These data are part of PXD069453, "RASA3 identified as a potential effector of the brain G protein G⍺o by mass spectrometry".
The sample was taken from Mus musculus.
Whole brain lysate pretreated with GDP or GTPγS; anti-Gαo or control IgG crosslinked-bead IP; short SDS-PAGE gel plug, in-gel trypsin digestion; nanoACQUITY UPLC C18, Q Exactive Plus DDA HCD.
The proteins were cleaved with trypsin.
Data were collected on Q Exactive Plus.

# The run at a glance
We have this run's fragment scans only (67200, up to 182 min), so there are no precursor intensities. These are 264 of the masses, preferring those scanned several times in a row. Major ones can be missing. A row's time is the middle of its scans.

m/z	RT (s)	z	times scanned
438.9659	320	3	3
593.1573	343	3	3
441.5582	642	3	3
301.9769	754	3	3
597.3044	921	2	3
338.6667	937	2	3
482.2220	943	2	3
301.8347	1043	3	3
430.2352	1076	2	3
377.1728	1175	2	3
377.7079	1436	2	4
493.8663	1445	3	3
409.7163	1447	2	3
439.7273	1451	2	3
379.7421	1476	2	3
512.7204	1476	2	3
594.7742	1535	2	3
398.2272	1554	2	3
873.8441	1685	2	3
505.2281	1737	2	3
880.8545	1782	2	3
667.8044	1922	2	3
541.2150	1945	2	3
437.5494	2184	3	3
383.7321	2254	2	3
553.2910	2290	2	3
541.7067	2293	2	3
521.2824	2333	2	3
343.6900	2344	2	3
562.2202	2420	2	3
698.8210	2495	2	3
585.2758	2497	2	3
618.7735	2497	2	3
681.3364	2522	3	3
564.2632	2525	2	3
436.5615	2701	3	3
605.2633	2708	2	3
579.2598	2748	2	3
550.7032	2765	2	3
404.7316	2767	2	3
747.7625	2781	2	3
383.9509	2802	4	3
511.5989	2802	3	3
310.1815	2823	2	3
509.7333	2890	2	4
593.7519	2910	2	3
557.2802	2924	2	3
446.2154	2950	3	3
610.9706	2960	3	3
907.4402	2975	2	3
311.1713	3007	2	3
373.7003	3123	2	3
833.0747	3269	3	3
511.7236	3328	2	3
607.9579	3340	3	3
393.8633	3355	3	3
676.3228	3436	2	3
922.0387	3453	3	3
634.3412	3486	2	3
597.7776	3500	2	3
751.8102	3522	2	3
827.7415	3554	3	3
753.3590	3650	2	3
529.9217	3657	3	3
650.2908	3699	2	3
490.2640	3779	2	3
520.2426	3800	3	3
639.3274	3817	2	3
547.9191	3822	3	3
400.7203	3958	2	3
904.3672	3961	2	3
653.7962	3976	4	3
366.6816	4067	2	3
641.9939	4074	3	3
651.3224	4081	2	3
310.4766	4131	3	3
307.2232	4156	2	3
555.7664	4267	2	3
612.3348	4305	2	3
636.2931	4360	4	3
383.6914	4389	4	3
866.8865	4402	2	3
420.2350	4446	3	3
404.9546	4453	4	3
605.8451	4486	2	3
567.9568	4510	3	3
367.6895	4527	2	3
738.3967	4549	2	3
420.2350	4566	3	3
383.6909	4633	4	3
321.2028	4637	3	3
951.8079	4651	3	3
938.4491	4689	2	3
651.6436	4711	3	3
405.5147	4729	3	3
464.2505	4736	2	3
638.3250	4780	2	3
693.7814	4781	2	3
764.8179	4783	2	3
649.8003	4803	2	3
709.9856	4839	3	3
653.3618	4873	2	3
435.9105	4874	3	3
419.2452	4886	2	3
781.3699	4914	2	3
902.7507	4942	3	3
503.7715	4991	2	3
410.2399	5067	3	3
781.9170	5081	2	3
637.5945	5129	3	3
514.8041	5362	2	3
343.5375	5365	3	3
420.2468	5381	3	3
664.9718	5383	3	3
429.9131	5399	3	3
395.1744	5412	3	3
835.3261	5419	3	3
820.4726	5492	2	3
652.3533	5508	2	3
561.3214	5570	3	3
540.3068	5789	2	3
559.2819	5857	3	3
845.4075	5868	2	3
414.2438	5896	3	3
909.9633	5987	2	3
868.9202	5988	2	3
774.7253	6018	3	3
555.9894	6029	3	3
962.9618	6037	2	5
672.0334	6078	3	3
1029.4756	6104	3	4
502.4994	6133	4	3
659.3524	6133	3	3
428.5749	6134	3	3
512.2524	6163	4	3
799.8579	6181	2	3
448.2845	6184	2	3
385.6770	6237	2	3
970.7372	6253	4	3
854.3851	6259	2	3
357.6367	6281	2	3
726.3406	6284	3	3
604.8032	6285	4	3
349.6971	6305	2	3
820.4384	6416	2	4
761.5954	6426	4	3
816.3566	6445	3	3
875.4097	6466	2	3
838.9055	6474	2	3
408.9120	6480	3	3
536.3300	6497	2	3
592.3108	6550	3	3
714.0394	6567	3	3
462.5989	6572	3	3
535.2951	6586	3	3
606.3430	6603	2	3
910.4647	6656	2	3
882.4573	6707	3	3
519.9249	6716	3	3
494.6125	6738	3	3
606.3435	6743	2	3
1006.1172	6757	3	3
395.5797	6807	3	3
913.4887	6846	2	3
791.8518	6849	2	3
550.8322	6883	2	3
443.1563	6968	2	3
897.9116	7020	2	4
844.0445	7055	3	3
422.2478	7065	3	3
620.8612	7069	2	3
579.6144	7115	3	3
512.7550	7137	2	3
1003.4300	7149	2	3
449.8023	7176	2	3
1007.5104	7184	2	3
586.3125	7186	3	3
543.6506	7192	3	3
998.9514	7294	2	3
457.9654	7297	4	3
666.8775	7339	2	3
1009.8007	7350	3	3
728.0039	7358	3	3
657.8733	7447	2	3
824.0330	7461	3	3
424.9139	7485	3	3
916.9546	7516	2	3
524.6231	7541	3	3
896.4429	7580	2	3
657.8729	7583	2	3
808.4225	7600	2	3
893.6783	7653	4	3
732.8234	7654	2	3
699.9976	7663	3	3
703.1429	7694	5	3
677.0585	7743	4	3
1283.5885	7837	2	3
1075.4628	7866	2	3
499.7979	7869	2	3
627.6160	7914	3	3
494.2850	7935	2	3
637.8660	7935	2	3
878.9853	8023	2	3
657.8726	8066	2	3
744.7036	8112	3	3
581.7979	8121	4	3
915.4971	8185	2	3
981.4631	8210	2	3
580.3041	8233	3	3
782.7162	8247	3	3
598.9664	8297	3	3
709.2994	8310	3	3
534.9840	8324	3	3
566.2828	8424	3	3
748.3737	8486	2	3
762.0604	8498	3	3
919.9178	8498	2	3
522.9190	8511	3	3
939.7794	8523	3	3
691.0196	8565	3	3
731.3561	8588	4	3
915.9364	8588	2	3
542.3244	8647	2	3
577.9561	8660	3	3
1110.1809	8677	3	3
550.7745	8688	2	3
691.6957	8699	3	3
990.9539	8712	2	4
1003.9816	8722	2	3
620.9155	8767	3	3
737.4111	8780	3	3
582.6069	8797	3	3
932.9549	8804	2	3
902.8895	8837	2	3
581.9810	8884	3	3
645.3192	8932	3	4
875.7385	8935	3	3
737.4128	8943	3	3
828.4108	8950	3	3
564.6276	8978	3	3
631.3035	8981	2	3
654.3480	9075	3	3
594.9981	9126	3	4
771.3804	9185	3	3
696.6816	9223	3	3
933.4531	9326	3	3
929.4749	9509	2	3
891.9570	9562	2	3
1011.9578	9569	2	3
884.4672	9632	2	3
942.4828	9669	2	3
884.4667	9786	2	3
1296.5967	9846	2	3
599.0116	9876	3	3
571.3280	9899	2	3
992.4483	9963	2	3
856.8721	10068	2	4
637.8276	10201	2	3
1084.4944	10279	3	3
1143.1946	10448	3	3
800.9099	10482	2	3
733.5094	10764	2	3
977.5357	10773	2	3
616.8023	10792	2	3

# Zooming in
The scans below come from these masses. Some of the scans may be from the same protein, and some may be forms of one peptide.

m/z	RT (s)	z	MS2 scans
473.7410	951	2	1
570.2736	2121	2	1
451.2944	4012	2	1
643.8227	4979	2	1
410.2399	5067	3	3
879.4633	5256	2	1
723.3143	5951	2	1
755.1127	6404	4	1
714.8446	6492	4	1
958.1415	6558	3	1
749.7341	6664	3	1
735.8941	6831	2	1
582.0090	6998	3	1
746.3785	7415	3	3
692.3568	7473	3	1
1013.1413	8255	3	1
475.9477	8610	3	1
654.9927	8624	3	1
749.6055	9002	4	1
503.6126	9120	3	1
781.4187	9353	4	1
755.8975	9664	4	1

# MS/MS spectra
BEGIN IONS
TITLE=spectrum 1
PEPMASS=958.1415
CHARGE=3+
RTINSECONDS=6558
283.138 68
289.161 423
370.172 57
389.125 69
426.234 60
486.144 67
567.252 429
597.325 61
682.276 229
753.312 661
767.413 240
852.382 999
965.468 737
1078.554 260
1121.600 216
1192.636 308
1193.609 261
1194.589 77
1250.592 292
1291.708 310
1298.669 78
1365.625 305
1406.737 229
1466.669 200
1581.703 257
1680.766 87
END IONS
Rank 1: SPGQLQRPTGVAVDTN(+0.98)GDIIVADYDNR, probability 0.99
Source protein: Tripartite motif-containing protein 3 (Trim3, Q9R1R2)
Fragment assignments:
mz,ion
289.16,y2
567.25,y4
682.28,y5
753.31,y6
852.38,y7
965.47,y8
1078.55,y9
1250.59,y11
1365.63,y12
1466.67,y13
1581.70,y14
1680.77,y15
370.17,b4
767.41,b7
1121.60,b11
1192.64,b12
1291.71,b13
1406.74,b14
283.14,internal-PGQ
426.23,internal-PTGVA

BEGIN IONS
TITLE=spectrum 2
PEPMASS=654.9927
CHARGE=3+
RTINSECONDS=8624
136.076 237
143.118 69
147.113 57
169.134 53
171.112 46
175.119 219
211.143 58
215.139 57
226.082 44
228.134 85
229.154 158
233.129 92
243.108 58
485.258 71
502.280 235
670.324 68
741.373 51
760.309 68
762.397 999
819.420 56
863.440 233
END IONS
Rank 1: NQDDSSLLNLTPYPMVR, probability 0.90
Source protein: Regulator of G-protein signaling 7-binding protein (Rgs7bp, Q8BQP9)
Fragment assignments:
mz,ion
175.12,y1
502.28,y4
762.40,y6
863.44,y7
243.11,b2
760.31,b7
485.26,y4-NH3
226.08,b2-NH3
215.14,internal-LT
228.13,internal-LN
136.08,imm(Y)

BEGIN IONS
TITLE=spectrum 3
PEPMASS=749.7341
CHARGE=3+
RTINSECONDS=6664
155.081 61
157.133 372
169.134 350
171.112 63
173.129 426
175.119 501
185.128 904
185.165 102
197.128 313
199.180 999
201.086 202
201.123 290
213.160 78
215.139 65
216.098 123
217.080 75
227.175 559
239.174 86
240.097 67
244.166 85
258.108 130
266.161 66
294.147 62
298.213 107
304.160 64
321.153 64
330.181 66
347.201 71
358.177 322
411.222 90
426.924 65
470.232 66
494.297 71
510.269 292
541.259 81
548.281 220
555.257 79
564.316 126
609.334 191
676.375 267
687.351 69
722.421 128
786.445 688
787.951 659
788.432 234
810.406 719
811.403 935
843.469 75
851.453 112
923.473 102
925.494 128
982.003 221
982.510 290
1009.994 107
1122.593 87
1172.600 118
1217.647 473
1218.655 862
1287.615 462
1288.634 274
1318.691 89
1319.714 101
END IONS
Rank 1: LAVPVVDHKN(+0.98)GTYELVYTAR at M+1, probability 0.90
Source protein: Tripartite motif-containing protein 3 (Trim3, Q9R1R2)
Fragment assignments:
mz,ion
175.12,y1
347.20,y3
510.27,y4
609.33,y5
722.42,y6
851.45,y7
1172.60,y10
1287.62,y11
982.00,y17 2+
185.13,b2
330.18,y3-NH3
157.13,a2
411.22,internal-PVVD
548.28,internal-PVVDH
676.38,internal-PVVDHK
982.51,y17 2+ M+1

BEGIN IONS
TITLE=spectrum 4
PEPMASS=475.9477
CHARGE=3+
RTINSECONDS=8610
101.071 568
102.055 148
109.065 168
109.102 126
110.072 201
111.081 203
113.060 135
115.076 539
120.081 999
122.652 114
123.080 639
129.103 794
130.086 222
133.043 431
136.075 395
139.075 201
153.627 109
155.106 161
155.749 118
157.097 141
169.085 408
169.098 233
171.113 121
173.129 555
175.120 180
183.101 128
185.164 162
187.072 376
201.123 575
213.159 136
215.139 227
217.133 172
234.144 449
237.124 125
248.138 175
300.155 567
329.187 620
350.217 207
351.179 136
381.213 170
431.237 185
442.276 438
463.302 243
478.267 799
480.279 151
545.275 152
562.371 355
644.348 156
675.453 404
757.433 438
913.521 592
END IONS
Rank 1: LVHLVLLC(+57.02)PFSK, probability 0.99
Source protein: Divergent protein kinase domain 1B (Dipk1b, Q99ML4)
Fragment assignments:
mz,ion
234.14,y2
381.21,y3
478.27,y4
213.16,b2
350.22,b3
463.30,b4
562.37,b5
675.45,b6
129.10,y1-H2O
130.09,y1-NH3
185.16,a2
110.07,imm(H)
120.08,imm(F)
133.04,imm(C(cam))

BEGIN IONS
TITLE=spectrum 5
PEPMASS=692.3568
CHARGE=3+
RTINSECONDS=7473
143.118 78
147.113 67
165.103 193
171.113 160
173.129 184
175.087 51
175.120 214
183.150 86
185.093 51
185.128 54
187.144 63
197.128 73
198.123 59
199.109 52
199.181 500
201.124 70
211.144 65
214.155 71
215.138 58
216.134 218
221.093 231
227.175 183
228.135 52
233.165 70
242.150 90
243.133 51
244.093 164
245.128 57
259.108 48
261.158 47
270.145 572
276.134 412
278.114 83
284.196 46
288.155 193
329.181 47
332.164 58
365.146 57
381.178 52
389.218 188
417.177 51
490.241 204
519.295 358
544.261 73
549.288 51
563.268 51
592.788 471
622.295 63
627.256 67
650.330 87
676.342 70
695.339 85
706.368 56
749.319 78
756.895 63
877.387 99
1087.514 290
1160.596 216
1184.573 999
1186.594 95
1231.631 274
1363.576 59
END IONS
Rank 1: SSIFQISKPPLQSGDWER, probability 0.90
Source protein: Regulator of G-protein signaling 7-binding protein (Rgs7bp, Q8BQP9)
Fragment assignments:
mz,ion
175.12,y1
490.24,y3
749.32,y6
877.39,y7
1087.51,y9
544.26,y9 2+
1184.57,y10
592.79,y10 2+
756.90,y13 2+
288.16,b3
270.15,b3-H2O
329.18,internal-QIS
389.22,internal-IFQ

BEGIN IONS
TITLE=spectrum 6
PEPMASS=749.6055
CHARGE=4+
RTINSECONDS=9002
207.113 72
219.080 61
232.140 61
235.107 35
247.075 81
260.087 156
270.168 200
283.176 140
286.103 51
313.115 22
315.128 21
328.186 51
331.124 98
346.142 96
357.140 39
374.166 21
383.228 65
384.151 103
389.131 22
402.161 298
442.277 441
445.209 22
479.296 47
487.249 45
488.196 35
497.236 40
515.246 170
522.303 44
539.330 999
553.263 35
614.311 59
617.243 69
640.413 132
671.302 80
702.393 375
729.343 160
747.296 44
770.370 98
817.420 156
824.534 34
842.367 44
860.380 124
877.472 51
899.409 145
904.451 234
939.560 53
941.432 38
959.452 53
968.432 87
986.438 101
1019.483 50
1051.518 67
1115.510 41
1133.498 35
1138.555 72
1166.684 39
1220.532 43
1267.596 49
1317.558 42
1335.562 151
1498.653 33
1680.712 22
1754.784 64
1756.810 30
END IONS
Rank 1: SGDAAIVDMVPGKPMC(+57.02)VESFSDYPPLGR, probability 0.99
Source protein: Elongation factor 1-alpha 1 (Eef1a1, P10126)
Fragment assignments:
mz,ion
232.14,y2
442.28,y4
539.33,y5
270.17,y5 2+
702.39,y6
817.42,y7
904.45,y8
1051.52,y9
1138.56,y10
1267.60,y11
1754.78,y15
260.09,b3
331.12,b4
402.16,b5
515.25,b6
614.31,b7
729.34,b8
860.38,b9
959.45,b10
522.30,y5-NH3
313.12,b4-H2O
384.15,b5-H2O
497.24,b6-H2O
842.37,b9-H2O
941.43,b10-H2O
1220.53,b23-NH3 2+
374.17,a5
487.25,a6
207.11,internal-SF-CO
219.08,internal-DM-CO
235.11,internal-SF
247.08,internal-DM
283.18,internal-PGK
315.13,internal-GDAA
328.19,internal-IVD
346.14,internal-VDM
389.13,internal-PMC(+57.02)
445.21,internal-VDMV
488.20,internal-PMC(+57.02)V
617.24,internal-PMC(+57.02)VE
671.30,internal-PGKPMC(+57.02)

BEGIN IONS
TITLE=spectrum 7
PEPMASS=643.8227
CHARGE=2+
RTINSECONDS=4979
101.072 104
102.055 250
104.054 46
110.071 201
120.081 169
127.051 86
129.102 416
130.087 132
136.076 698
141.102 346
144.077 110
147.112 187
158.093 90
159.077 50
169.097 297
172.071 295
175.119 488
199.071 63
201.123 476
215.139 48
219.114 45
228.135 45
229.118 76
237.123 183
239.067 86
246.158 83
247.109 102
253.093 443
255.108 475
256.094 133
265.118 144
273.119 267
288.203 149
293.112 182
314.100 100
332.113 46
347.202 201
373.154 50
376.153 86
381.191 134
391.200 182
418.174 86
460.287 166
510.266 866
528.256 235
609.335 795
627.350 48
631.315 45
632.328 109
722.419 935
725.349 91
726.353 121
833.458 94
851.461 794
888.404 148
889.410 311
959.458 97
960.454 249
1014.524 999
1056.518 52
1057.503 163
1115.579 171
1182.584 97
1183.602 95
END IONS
Rank 1: NGTYELVYTAR, probability 0.99
Source protein: Tripartite motif-containing protein 3 (Trim3, Q9R1R2)
Fragment assignments:
mz,ion
175.12,y1
246.16,y2
347.20,y3
510.27,y4
609.34,y5
722.42,y6
851.46,y7
1014.52,y8
1115.58,y9
172.07,b2
273.12,b3
158.09,y1-NH3
833.46,y7-H2O
255.11,b3-H2O
256.09,b3-NH3
418.17,b4-H2O
144.08,a2
159.08,internal-GT
237.12,internal-TY-CO
247.11,internal-TY-H2O
265.12,internal-TY
293.11,internal-YE
102.06,imm(E)
136.08,imm(Y)

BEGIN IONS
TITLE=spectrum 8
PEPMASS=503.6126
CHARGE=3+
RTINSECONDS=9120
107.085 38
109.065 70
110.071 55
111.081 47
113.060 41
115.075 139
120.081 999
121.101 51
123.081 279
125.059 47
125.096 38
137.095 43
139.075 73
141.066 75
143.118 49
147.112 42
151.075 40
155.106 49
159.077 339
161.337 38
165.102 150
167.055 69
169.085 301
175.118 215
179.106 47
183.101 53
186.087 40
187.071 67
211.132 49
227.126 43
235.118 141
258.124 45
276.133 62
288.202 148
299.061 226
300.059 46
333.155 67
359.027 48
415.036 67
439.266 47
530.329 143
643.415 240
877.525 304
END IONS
Rank 1: DAFQGLPHLLELR, probability 0.99
Source protein: Toll-like receptor 5 (Tlr5, Q9JLF7)
Fragment assignments:
mz,ion
175.12,y1
288.20,y2
530.33,y4
643.42,y5
877.53,y7
439.27,y7 2+
187.07,b2
159.08,a2
186.09,internal-QG
235.12,internal-PH
276.13,internal-FQ
333.16,internal-FQG
110.07,imm(H)
120.08,imm(F)

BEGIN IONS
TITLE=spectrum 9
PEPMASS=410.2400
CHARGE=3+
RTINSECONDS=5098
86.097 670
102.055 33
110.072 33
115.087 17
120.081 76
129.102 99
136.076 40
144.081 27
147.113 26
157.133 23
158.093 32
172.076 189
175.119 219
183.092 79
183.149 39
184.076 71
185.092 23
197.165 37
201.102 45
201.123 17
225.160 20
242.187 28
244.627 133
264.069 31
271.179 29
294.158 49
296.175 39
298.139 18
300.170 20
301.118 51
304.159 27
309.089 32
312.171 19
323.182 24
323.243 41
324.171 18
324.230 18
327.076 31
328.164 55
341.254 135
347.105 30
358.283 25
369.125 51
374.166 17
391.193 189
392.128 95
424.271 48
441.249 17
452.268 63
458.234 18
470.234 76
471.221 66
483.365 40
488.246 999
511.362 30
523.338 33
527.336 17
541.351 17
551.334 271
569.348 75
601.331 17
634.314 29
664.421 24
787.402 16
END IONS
Rank 1: DFKPLSLPVGR, probability 0.70; anything else, probability 0.30
Source protein: Ciliogenesis and planar polarity effector 1 (Cplane1, Q8CE72), if the peptide is right
Fragment assignments:
mz,ion
175.12,y1
541.35,y5
271.18,y5 2+
391.19,b3
488.25,b4
244.63,b4 2+
601.33,b5
158.09,y1-NH3
374.17,b3-NH3
470.23,b4-H2O
471.22,b4-NH3
441.25,b8-NH3 2+
201.12,internal-LS
86.10,imm(L/I)
120.08,imm(F)

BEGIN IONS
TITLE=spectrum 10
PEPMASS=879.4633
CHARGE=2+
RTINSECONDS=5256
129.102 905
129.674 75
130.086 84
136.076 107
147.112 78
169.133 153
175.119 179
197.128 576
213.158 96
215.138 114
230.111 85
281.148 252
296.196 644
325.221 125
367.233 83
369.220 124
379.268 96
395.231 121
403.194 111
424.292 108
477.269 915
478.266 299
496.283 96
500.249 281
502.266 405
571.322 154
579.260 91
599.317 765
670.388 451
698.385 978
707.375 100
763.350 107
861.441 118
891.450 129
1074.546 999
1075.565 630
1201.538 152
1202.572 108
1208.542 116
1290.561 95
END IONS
Rank 1: unassigned

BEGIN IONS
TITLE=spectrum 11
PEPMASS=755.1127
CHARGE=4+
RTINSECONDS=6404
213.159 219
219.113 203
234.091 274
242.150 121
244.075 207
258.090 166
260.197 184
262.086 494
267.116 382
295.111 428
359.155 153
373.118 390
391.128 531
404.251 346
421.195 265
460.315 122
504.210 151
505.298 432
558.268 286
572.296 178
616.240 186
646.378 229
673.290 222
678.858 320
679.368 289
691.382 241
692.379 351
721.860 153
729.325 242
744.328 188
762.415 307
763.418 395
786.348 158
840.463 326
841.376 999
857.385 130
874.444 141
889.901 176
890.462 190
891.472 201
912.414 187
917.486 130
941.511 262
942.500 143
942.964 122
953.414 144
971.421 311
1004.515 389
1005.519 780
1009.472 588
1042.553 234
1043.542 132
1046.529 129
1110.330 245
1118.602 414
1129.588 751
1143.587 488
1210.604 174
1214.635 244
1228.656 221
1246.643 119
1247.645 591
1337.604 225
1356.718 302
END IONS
Rank 1: VGDSPC(+57.02)IGAGGYADNNLGAVSTTGHGESILK, probability 0.99
Source protein: Isoaspartyl peptidase/L-asparaginase (Asrgl1, Q8C0M9)
Fragment assignments:
mz,ion
260.20,y2
460.32,y4
646.38,y6
840.46,y8
941.51,y9
1042.55,y10
1129.59,y11
1228.66,y12
1356.72,y14
678.86,y14 2+
359.16,b4
616.24,b6
729.33,b7
786.35,b8
857.39,b9
971.42,b11
953.41,b11-H2O
242.15,internal-IGA
Probable second peptide in the scan: C(+57.02)TELNQAWTSLGK (2+), giving b2 262.09, b3 391.13, y4 404.25, b4 504.21, y5 505.30, y6 691.38, y7 762.42, y9 1004.52, y11 1246.64

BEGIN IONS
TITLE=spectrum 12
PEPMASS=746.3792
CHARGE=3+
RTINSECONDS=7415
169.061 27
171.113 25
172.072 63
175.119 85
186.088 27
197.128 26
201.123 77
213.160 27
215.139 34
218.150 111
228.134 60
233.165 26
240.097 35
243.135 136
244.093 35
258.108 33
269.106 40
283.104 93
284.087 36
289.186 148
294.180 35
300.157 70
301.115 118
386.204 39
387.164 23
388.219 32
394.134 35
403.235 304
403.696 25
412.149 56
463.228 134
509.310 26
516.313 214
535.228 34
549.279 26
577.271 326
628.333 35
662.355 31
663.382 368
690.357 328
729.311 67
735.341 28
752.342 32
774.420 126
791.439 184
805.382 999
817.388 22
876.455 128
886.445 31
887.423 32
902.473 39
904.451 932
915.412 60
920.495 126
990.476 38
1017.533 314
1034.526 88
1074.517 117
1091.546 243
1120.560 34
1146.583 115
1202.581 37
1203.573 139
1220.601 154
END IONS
Rank 1: none found

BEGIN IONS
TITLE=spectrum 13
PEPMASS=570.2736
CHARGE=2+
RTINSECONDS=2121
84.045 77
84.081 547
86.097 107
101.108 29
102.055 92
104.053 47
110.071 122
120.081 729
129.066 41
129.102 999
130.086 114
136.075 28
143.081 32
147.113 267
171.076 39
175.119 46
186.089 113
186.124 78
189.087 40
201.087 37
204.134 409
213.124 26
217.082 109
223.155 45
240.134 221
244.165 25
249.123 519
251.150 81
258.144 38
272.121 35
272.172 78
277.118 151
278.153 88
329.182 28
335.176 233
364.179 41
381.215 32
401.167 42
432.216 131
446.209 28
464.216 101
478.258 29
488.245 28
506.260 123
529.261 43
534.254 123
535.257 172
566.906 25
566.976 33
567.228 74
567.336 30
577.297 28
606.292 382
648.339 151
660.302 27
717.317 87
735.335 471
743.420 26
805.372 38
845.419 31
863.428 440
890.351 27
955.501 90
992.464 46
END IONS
Rank 1: FEKEAAEMGK, probability 0.99
Source protein: Elongation factor 1-alpha 1 (Eef1a1, P10126) (or a close relative)
Fragment assignments:
mz,ion
147.11,y1
204.13,y2
335.18,y3
464.22,y4
535.26,y5
606.29,y6
735.34,y7
863.43,y8
432.22,y8 2+
992.46,y9
277.12,b2
534.25,b4
805.37,b7
129.10,y1-H2O
130.09,y1-NH3
186.12,y2-H2O
446.21,y4-H2O
717.32,y7-H2O
845.42,y8-H2O
249.12,a2
506.26,a4
143.08,internal-AA
201.09,internal-EA
240.13,internal-EK-H2O
258.14,internal-EK
329.18,internal-KEA
401.17,internal-EAAE
84.05,imm(E-H2O)
84.08,imm(K-NH3)
101.11,imm(K)
102.06,imm(E)
104.05,imm(M)
120.08,imm(F)

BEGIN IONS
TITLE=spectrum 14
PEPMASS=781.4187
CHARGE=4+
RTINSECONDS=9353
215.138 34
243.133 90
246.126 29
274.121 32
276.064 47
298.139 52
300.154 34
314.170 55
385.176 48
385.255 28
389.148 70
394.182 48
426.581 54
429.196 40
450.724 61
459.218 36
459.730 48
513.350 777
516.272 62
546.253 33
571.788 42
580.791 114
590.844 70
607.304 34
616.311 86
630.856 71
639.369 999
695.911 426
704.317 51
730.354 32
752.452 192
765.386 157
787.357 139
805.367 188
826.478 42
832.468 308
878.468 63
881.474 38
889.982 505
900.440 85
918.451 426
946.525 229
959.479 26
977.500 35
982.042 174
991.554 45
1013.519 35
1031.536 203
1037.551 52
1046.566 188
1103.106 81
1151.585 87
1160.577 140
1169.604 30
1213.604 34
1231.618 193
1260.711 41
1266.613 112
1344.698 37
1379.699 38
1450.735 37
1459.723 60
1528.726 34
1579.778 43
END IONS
Rank 1: KDGSASGTTLLEALDC(+57.02)ILPPTRPTDKPLR, probability 0.99
Source protein: Elongation factor 1-alpha 1 (Eef1a1, P10126)
Fragment assignments:
mz,ion
385.26,y3
513.35,y4
826.48,y7
590.84,y10 2+
639.37,y11 2+
426.58,y11 3+
695.91,y12 2+
752.45,y13 2+
832.47,y14 2+
889.98,y15 2+
946.53,y16 2+
982.04,y17 2+
1046.57,y18 2+
1103.11,y19 2+
459.22,b5
546.25,b6
704.32,b8
805.37,b9
918.45,b10
459.73,b10 2+
1031.54,b11
516.27,b11 2+
1160.58,b12
580.79,b12 2+
1231.62,b13
616.31,b13 2+
1344.70,b14
1459.72,b15
630.86,y11-NH3 2+
881.47,y15-NH3 2+
1037.55,y18-H2O 2+
787.36,b9-H2O
394.18,b9-H2O 2+
900.44,b10-H2O
450.72,b10-H2O 2+
1013.52,b11-H2O
571.79,b12-H2O 2+
1213.60,b13-H2O
607.30,b13-H2O 2+
215.14,internal-TL
243.13,internal-LE
246.13,internal-C(+57.02)I-CO
274.12,internal-C(+57.02)I
276.06,internal-DC(+57.02)
300.15,internal-ALD
314.17,internal-LEA
389.15,internal-LDC(+57.02)
429.20,internal-EALD

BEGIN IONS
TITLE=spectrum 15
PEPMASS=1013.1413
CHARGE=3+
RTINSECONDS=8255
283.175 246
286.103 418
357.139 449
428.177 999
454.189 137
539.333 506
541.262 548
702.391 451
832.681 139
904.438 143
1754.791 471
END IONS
Rank 1: (+26.02)-SGDAAIVDMVP(+15.99)GKPMC(+57.02)VESFSDYPPLGR, probability 0.20; (+26.02)-SGDAAIVDM(+15.99)VPGKPMC(+57.02)VESFSDYPPLGR, probability 0.15; anything else, probability 0.65
Source protein: Elongation factor 1-alpha 1 (Eef1a1, P10126), if the peptide is right
Fragment assignments for the leading candidate:
mz,ion
539.33,y5
702.39,y6
1754.79,y15
286.10,b3
357.14,b4
428.18,b5
541.26,b6
283.18,internal-GKP

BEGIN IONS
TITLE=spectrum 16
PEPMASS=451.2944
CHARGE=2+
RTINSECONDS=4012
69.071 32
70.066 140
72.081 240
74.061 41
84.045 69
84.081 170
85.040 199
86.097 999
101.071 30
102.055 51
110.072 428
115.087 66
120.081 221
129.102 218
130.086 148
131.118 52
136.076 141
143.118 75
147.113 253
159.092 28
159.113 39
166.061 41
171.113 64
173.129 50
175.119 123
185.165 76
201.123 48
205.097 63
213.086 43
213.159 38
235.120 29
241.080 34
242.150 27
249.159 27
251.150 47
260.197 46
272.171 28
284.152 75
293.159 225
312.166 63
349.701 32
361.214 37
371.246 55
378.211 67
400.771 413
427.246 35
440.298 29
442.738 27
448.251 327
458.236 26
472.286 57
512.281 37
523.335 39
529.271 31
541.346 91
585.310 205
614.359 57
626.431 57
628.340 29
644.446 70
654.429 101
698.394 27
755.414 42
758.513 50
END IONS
Rank 1: RTLAVITK, probability 0.98
Source protein: Dynamin-1-like protein (Dnm1l, Q8K1M6)
Fragment assignments:
mz,ion
147.11,y1
541.35,b5
654.43,b6
129.10,y1-H2O
130.09,y1-NH3
523.34,b5-H2O
626.43,a6
72.08,imm(V)
74.06,imm(T)
84.08,imm(K-NH3)
86.10,imm(L/I)

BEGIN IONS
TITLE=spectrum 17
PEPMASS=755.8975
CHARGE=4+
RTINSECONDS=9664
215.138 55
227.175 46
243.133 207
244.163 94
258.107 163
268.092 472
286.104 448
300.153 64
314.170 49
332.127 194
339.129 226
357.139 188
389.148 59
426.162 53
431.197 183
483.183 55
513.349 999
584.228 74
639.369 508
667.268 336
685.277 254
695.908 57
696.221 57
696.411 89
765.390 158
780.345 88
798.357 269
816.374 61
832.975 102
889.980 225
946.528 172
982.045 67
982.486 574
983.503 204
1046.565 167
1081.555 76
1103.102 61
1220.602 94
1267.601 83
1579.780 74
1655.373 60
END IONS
Rank 1: (+26.02)-DGSASGTTLLEALDC(+57.02)ILPPTRPTDKPLR, probability 0.40; anything else, probability 0.60
Source protein: Elongation factor 1-alpha 1 (Eef1a1, P10126), if the peptide is right
Fragment assignments:
mz,ion
513.35,y4
639.37,y11 2+
695.91,y12 2+
889.98,y15 2+
946.53,y16 2+
982.05,y17 2+
1046.57,y18 2+
1103.10,y19 2+
286.10,b3
357.14,b4
816.37,b9
268.09,b3-H2O
339.13,b4-H2O
426.16,b5-H2O
483.18,b6-H2O
584.23,b7-H2O
685.28,b8-H2O
798.36,b9-H2O
258.11,a3
215.14,internal-TL
227.18,internal-LL
243.13,internal-LE
300.15,internal-ALD
314.17,internal-LEA
389.15,internal-LDC(+57.02)
696.41,y12 2+ M+1

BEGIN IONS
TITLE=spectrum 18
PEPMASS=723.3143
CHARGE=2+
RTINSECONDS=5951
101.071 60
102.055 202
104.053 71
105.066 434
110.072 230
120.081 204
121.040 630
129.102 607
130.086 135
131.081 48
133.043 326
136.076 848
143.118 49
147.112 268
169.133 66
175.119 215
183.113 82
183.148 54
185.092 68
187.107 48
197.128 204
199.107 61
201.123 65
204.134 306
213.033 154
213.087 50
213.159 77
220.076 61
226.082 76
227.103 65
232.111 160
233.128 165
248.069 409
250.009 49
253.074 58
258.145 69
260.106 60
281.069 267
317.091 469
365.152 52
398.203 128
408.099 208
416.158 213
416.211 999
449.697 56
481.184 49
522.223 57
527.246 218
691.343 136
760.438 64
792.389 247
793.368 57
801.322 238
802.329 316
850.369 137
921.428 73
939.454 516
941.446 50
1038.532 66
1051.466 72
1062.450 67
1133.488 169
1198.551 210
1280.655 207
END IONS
Rank 1: SC(+57.02)C(+57.02)VFTFQPN(+0.98)GK, probability 0.98
Source protein: Tripartite motif-containing protein 3 (Trim3, Q9R1R2)
Fragment assignments:
mz,ion
147.11,y1
204.13,y2
416.21,y4
691.34,y6
792.39,y7
939.45,y8
1038.53,y9
1198.55,y10
248.07,b2
408.10,b3
129.10,y1-H2O
130.09,y1-NH3
187.11,y2-NH3
398.20,y4-H2O
527.25,y5-NH3
220.08,a2
101.07,imm(Q)
120.08,imm(F)
133.04,imm(C(cam))

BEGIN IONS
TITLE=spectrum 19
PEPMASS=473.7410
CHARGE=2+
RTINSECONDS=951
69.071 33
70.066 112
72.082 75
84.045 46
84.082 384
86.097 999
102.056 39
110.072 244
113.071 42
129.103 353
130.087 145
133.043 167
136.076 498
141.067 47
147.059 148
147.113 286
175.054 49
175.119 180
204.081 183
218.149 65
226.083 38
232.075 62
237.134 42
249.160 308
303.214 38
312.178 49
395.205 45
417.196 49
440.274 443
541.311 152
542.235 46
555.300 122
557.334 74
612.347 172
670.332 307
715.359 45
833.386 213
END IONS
Rank 1: IYDDHRK, probability 0.99
Source protein: Teneurin-2 (Tenm2, Q9WTS5) (or a close relative)
Fragment assignments:
mz,ion
147.11,y1
303.21,y2
440.27,y3
555.30,y4
670.33,y5
833.39,y6
417.20,y6 2+
129.10,y1-H2O
130.09,y1-NH3
249.16,a2
84.08,imm(K-NH3)
86.10,imm(L/I)
110.07,imm(H)
136.08,imm(Y)

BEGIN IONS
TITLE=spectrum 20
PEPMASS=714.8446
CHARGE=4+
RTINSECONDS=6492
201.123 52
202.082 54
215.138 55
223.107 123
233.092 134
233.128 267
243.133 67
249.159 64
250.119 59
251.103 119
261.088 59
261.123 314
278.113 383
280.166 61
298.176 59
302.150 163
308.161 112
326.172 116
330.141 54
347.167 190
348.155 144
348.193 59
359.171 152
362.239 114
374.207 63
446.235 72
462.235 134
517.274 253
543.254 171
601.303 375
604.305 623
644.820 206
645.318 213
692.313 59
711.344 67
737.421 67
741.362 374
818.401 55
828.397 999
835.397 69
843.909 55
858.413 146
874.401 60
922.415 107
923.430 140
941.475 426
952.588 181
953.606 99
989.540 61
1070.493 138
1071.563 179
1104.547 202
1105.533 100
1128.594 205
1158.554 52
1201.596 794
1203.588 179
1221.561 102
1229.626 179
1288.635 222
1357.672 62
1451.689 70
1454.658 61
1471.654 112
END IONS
Rank 1: AIYNIDRPDM(+15.99)ISYSPYISHSAVGDR, probability 0.99
Source protein: Actin-binding LIM protein 2 (Ablim2, Q8BL65)
Fragment assignments:
mz,ion
347.17,y3
446.24,y4
517.27,y5
604.31,y6
741.36,y7
828.40,y8
941.48,y9
1104.55,y10
1201.60,y11
601.30,y11 2+
1288.64,y12
644.82,y12 2+
1451.69,y13
348.19,b3
462.24,b4
330.14,y3-NH3
201.12,internal-IS
223.11,internal-SY-CO
233.09,internal-SY-H2O
233.13,internal-PY-CO
250.12,internal-YN-CO
251.10,internal-SY
261.12,internal-PY
278.11,internal-YN
348.16,internal-YSP
374.21,internal-PYI
645.32,y12 2+ M+1

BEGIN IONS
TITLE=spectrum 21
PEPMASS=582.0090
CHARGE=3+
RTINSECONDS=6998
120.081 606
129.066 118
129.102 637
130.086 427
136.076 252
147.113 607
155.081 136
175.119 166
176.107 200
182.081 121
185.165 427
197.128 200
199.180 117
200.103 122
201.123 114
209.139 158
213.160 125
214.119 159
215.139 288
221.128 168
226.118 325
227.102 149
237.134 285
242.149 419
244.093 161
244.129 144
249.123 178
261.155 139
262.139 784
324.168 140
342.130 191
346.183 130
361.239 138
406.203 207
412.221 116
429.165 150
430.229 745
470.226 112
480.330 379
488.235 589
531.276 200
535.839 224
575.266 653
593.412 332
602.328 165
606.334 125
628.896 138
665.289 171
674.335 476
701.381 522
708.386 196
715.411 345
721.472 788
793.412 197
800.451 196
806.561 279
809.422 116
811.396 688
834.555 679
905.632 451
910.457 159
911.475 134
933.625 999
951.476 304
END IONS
Rank 1: RPLILQLVHVSPEDK, probability 0.99
Source protein: Dynamin-1-like protein (Dnm1l, Q8K1M6)
Fragment assignments:
mz,ion
147.11,y1
262.14,y2
488.24,y4
575.27,y5
674.34,y6
811.40,y7
406.20,y7 2+
910.46,y8
480.33,b4
593.41,b5
721.47,b6
361.24,b6 2+
834.56,b7
933.63,b8
535.84,b9 2+
628.90,b11 2+
129.10,y1-H2O
130.09,y1-NH3
244.13,y2-H2O
470.23,y4-H2O
237.13,b2-NH3
175.12,b3-H2O 2+
806.56,a7
905.63,a8
185.17,internal-LV-CO
213.16,internal-LV
227.10,internal-PE
242.15,internal-LQ
324.17,internal-HVS
342.13,internal-PED
Probable second peptide in the scan: ELSVTAAAAQVGLTPGEK (3+), giving y4 430.23, y5 531.28, y7 701.38, y8 800.45

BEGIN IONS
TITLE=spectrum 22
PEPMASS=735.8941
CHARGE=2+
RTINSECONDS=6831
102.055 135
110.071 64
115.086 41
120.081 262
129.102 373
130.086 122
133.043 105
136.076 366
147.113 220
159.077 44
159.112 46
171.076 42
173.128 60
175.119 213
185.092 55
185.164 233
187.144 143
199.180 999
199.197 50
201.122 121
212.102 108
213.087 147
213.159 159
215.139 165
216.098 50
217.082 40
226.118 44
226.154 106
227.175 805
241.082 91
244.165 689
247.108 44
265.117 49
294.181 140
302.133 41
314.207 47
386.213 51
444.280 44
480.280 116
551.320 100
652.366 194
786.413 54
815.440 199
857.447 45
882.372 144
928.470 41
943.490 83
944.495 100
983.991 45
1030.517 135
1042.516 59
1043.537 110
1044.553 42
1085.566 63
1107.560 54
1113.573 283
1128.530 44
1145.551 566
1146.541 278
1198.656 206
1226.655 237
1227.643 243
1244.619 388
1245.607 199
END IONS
Rank 1: unidentified

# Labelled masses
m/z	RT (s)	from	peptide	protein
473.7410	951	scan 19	IYDDHRK	Tenm2 (or a close relative)
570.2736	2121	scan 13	FEKEAAEMGK	Eef1a1 (or a close relative)
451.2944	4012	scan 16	RTLAVITK	Dnm1l
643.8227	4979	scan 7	NGTYELVYTAR	Trim3
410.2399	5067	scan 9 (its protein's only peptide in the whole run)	DFKPLSLPVGR (uncertain)	Cplane1, if the peptide is right (rests on one peptide)
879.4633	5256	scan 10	not assigned	-
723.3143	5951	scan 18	SC(+57.02)C(+57.02)VFTFQPN(+0.98)GK	Trim3
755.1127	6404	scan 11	VGDSPC(+57.02)IGAGGYADNNLGAVSTTGHGESILK	Asrgl1
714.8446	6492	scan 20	AIYNIDRPDM(+15.99)ISYSPYISHSAVGDR	Ablim2
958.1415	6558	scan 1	SPGQLQRPTGVAVDTN(+0.98)GDIIVADYDNR	Trim3
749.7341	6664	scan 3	LAVPVVDHKN(+0.98)GTYELVYTAR at M+1	Trim3
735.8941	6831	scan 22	not assigned	-
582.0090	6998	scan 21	RPLILQLVHVSPEDK	Dnm1l
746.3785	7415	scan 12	not assigned	-
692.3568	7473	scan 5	SSIFQISKPPLQSGDWER	Rgs7bp
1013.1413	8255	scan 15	(+26.02)-SGDAAIVDMVP(+15.99)GKPMC(+57.02)VESFSDYPPLGR (only a guess)	Eef1a1, if the peptide is right
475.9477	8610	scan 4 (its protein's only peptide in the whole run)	LVHLVLLC(+57.02)PFSK	Dipk1b (rests on one peptide)
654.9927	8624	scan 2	NQDDSSLLNLTPYPMVR	Rgs7bp
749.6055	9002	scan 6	SGDAAIVDMVPGKPMC(+57.02)VESFSDYPPLGR	Eef1a1
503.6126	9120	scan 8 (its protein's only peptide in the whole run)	DAFQGLPHLLELR	Tlr5 (rests on one peptide)
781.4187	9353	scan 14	KDGSASGTTLLEALDC(+57.02)ILPPTRPTDKPLR	Eef1a1
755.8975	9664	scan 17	(+26.02)-DGSASGTTLLEALDC(+57.02)ILPPTRPTDKPLR (only a guess)	Eef1a1, if the peptide is right

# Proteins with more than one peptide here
- Scans 1, 3, 7 and 18: 4 peptides of Tripartite motif-containing protein 3 (Trim3, Q9R1R2). These scans cover residues 374-393, 529-555 and 596-607 of its 744 residues.
- Scans 2 and 5: 2 peptides of Regulator of G-protein signaling 7-binding protein (Rgs7bp, Q8BQP9). These scans cover residues 18-35 and 226-242 of its 257 residues.
- Scans 6, 13 and 14: 3 peptides of Elongation factor 1-alpha 1 (Eef1a1, P10126). These scans cover residues 42-51, 219-247 and 396-423 of its 462 residues. 1 of the peptides could also come from a close relative. Scans 15 and 17 may belong here too.
- Scans 16 and 21: 2 peptides of Dynamin-1-like protein (Dnm1l, Q8K1M6). These scans cover residues 61-75 and 209-216 of its 736 residues.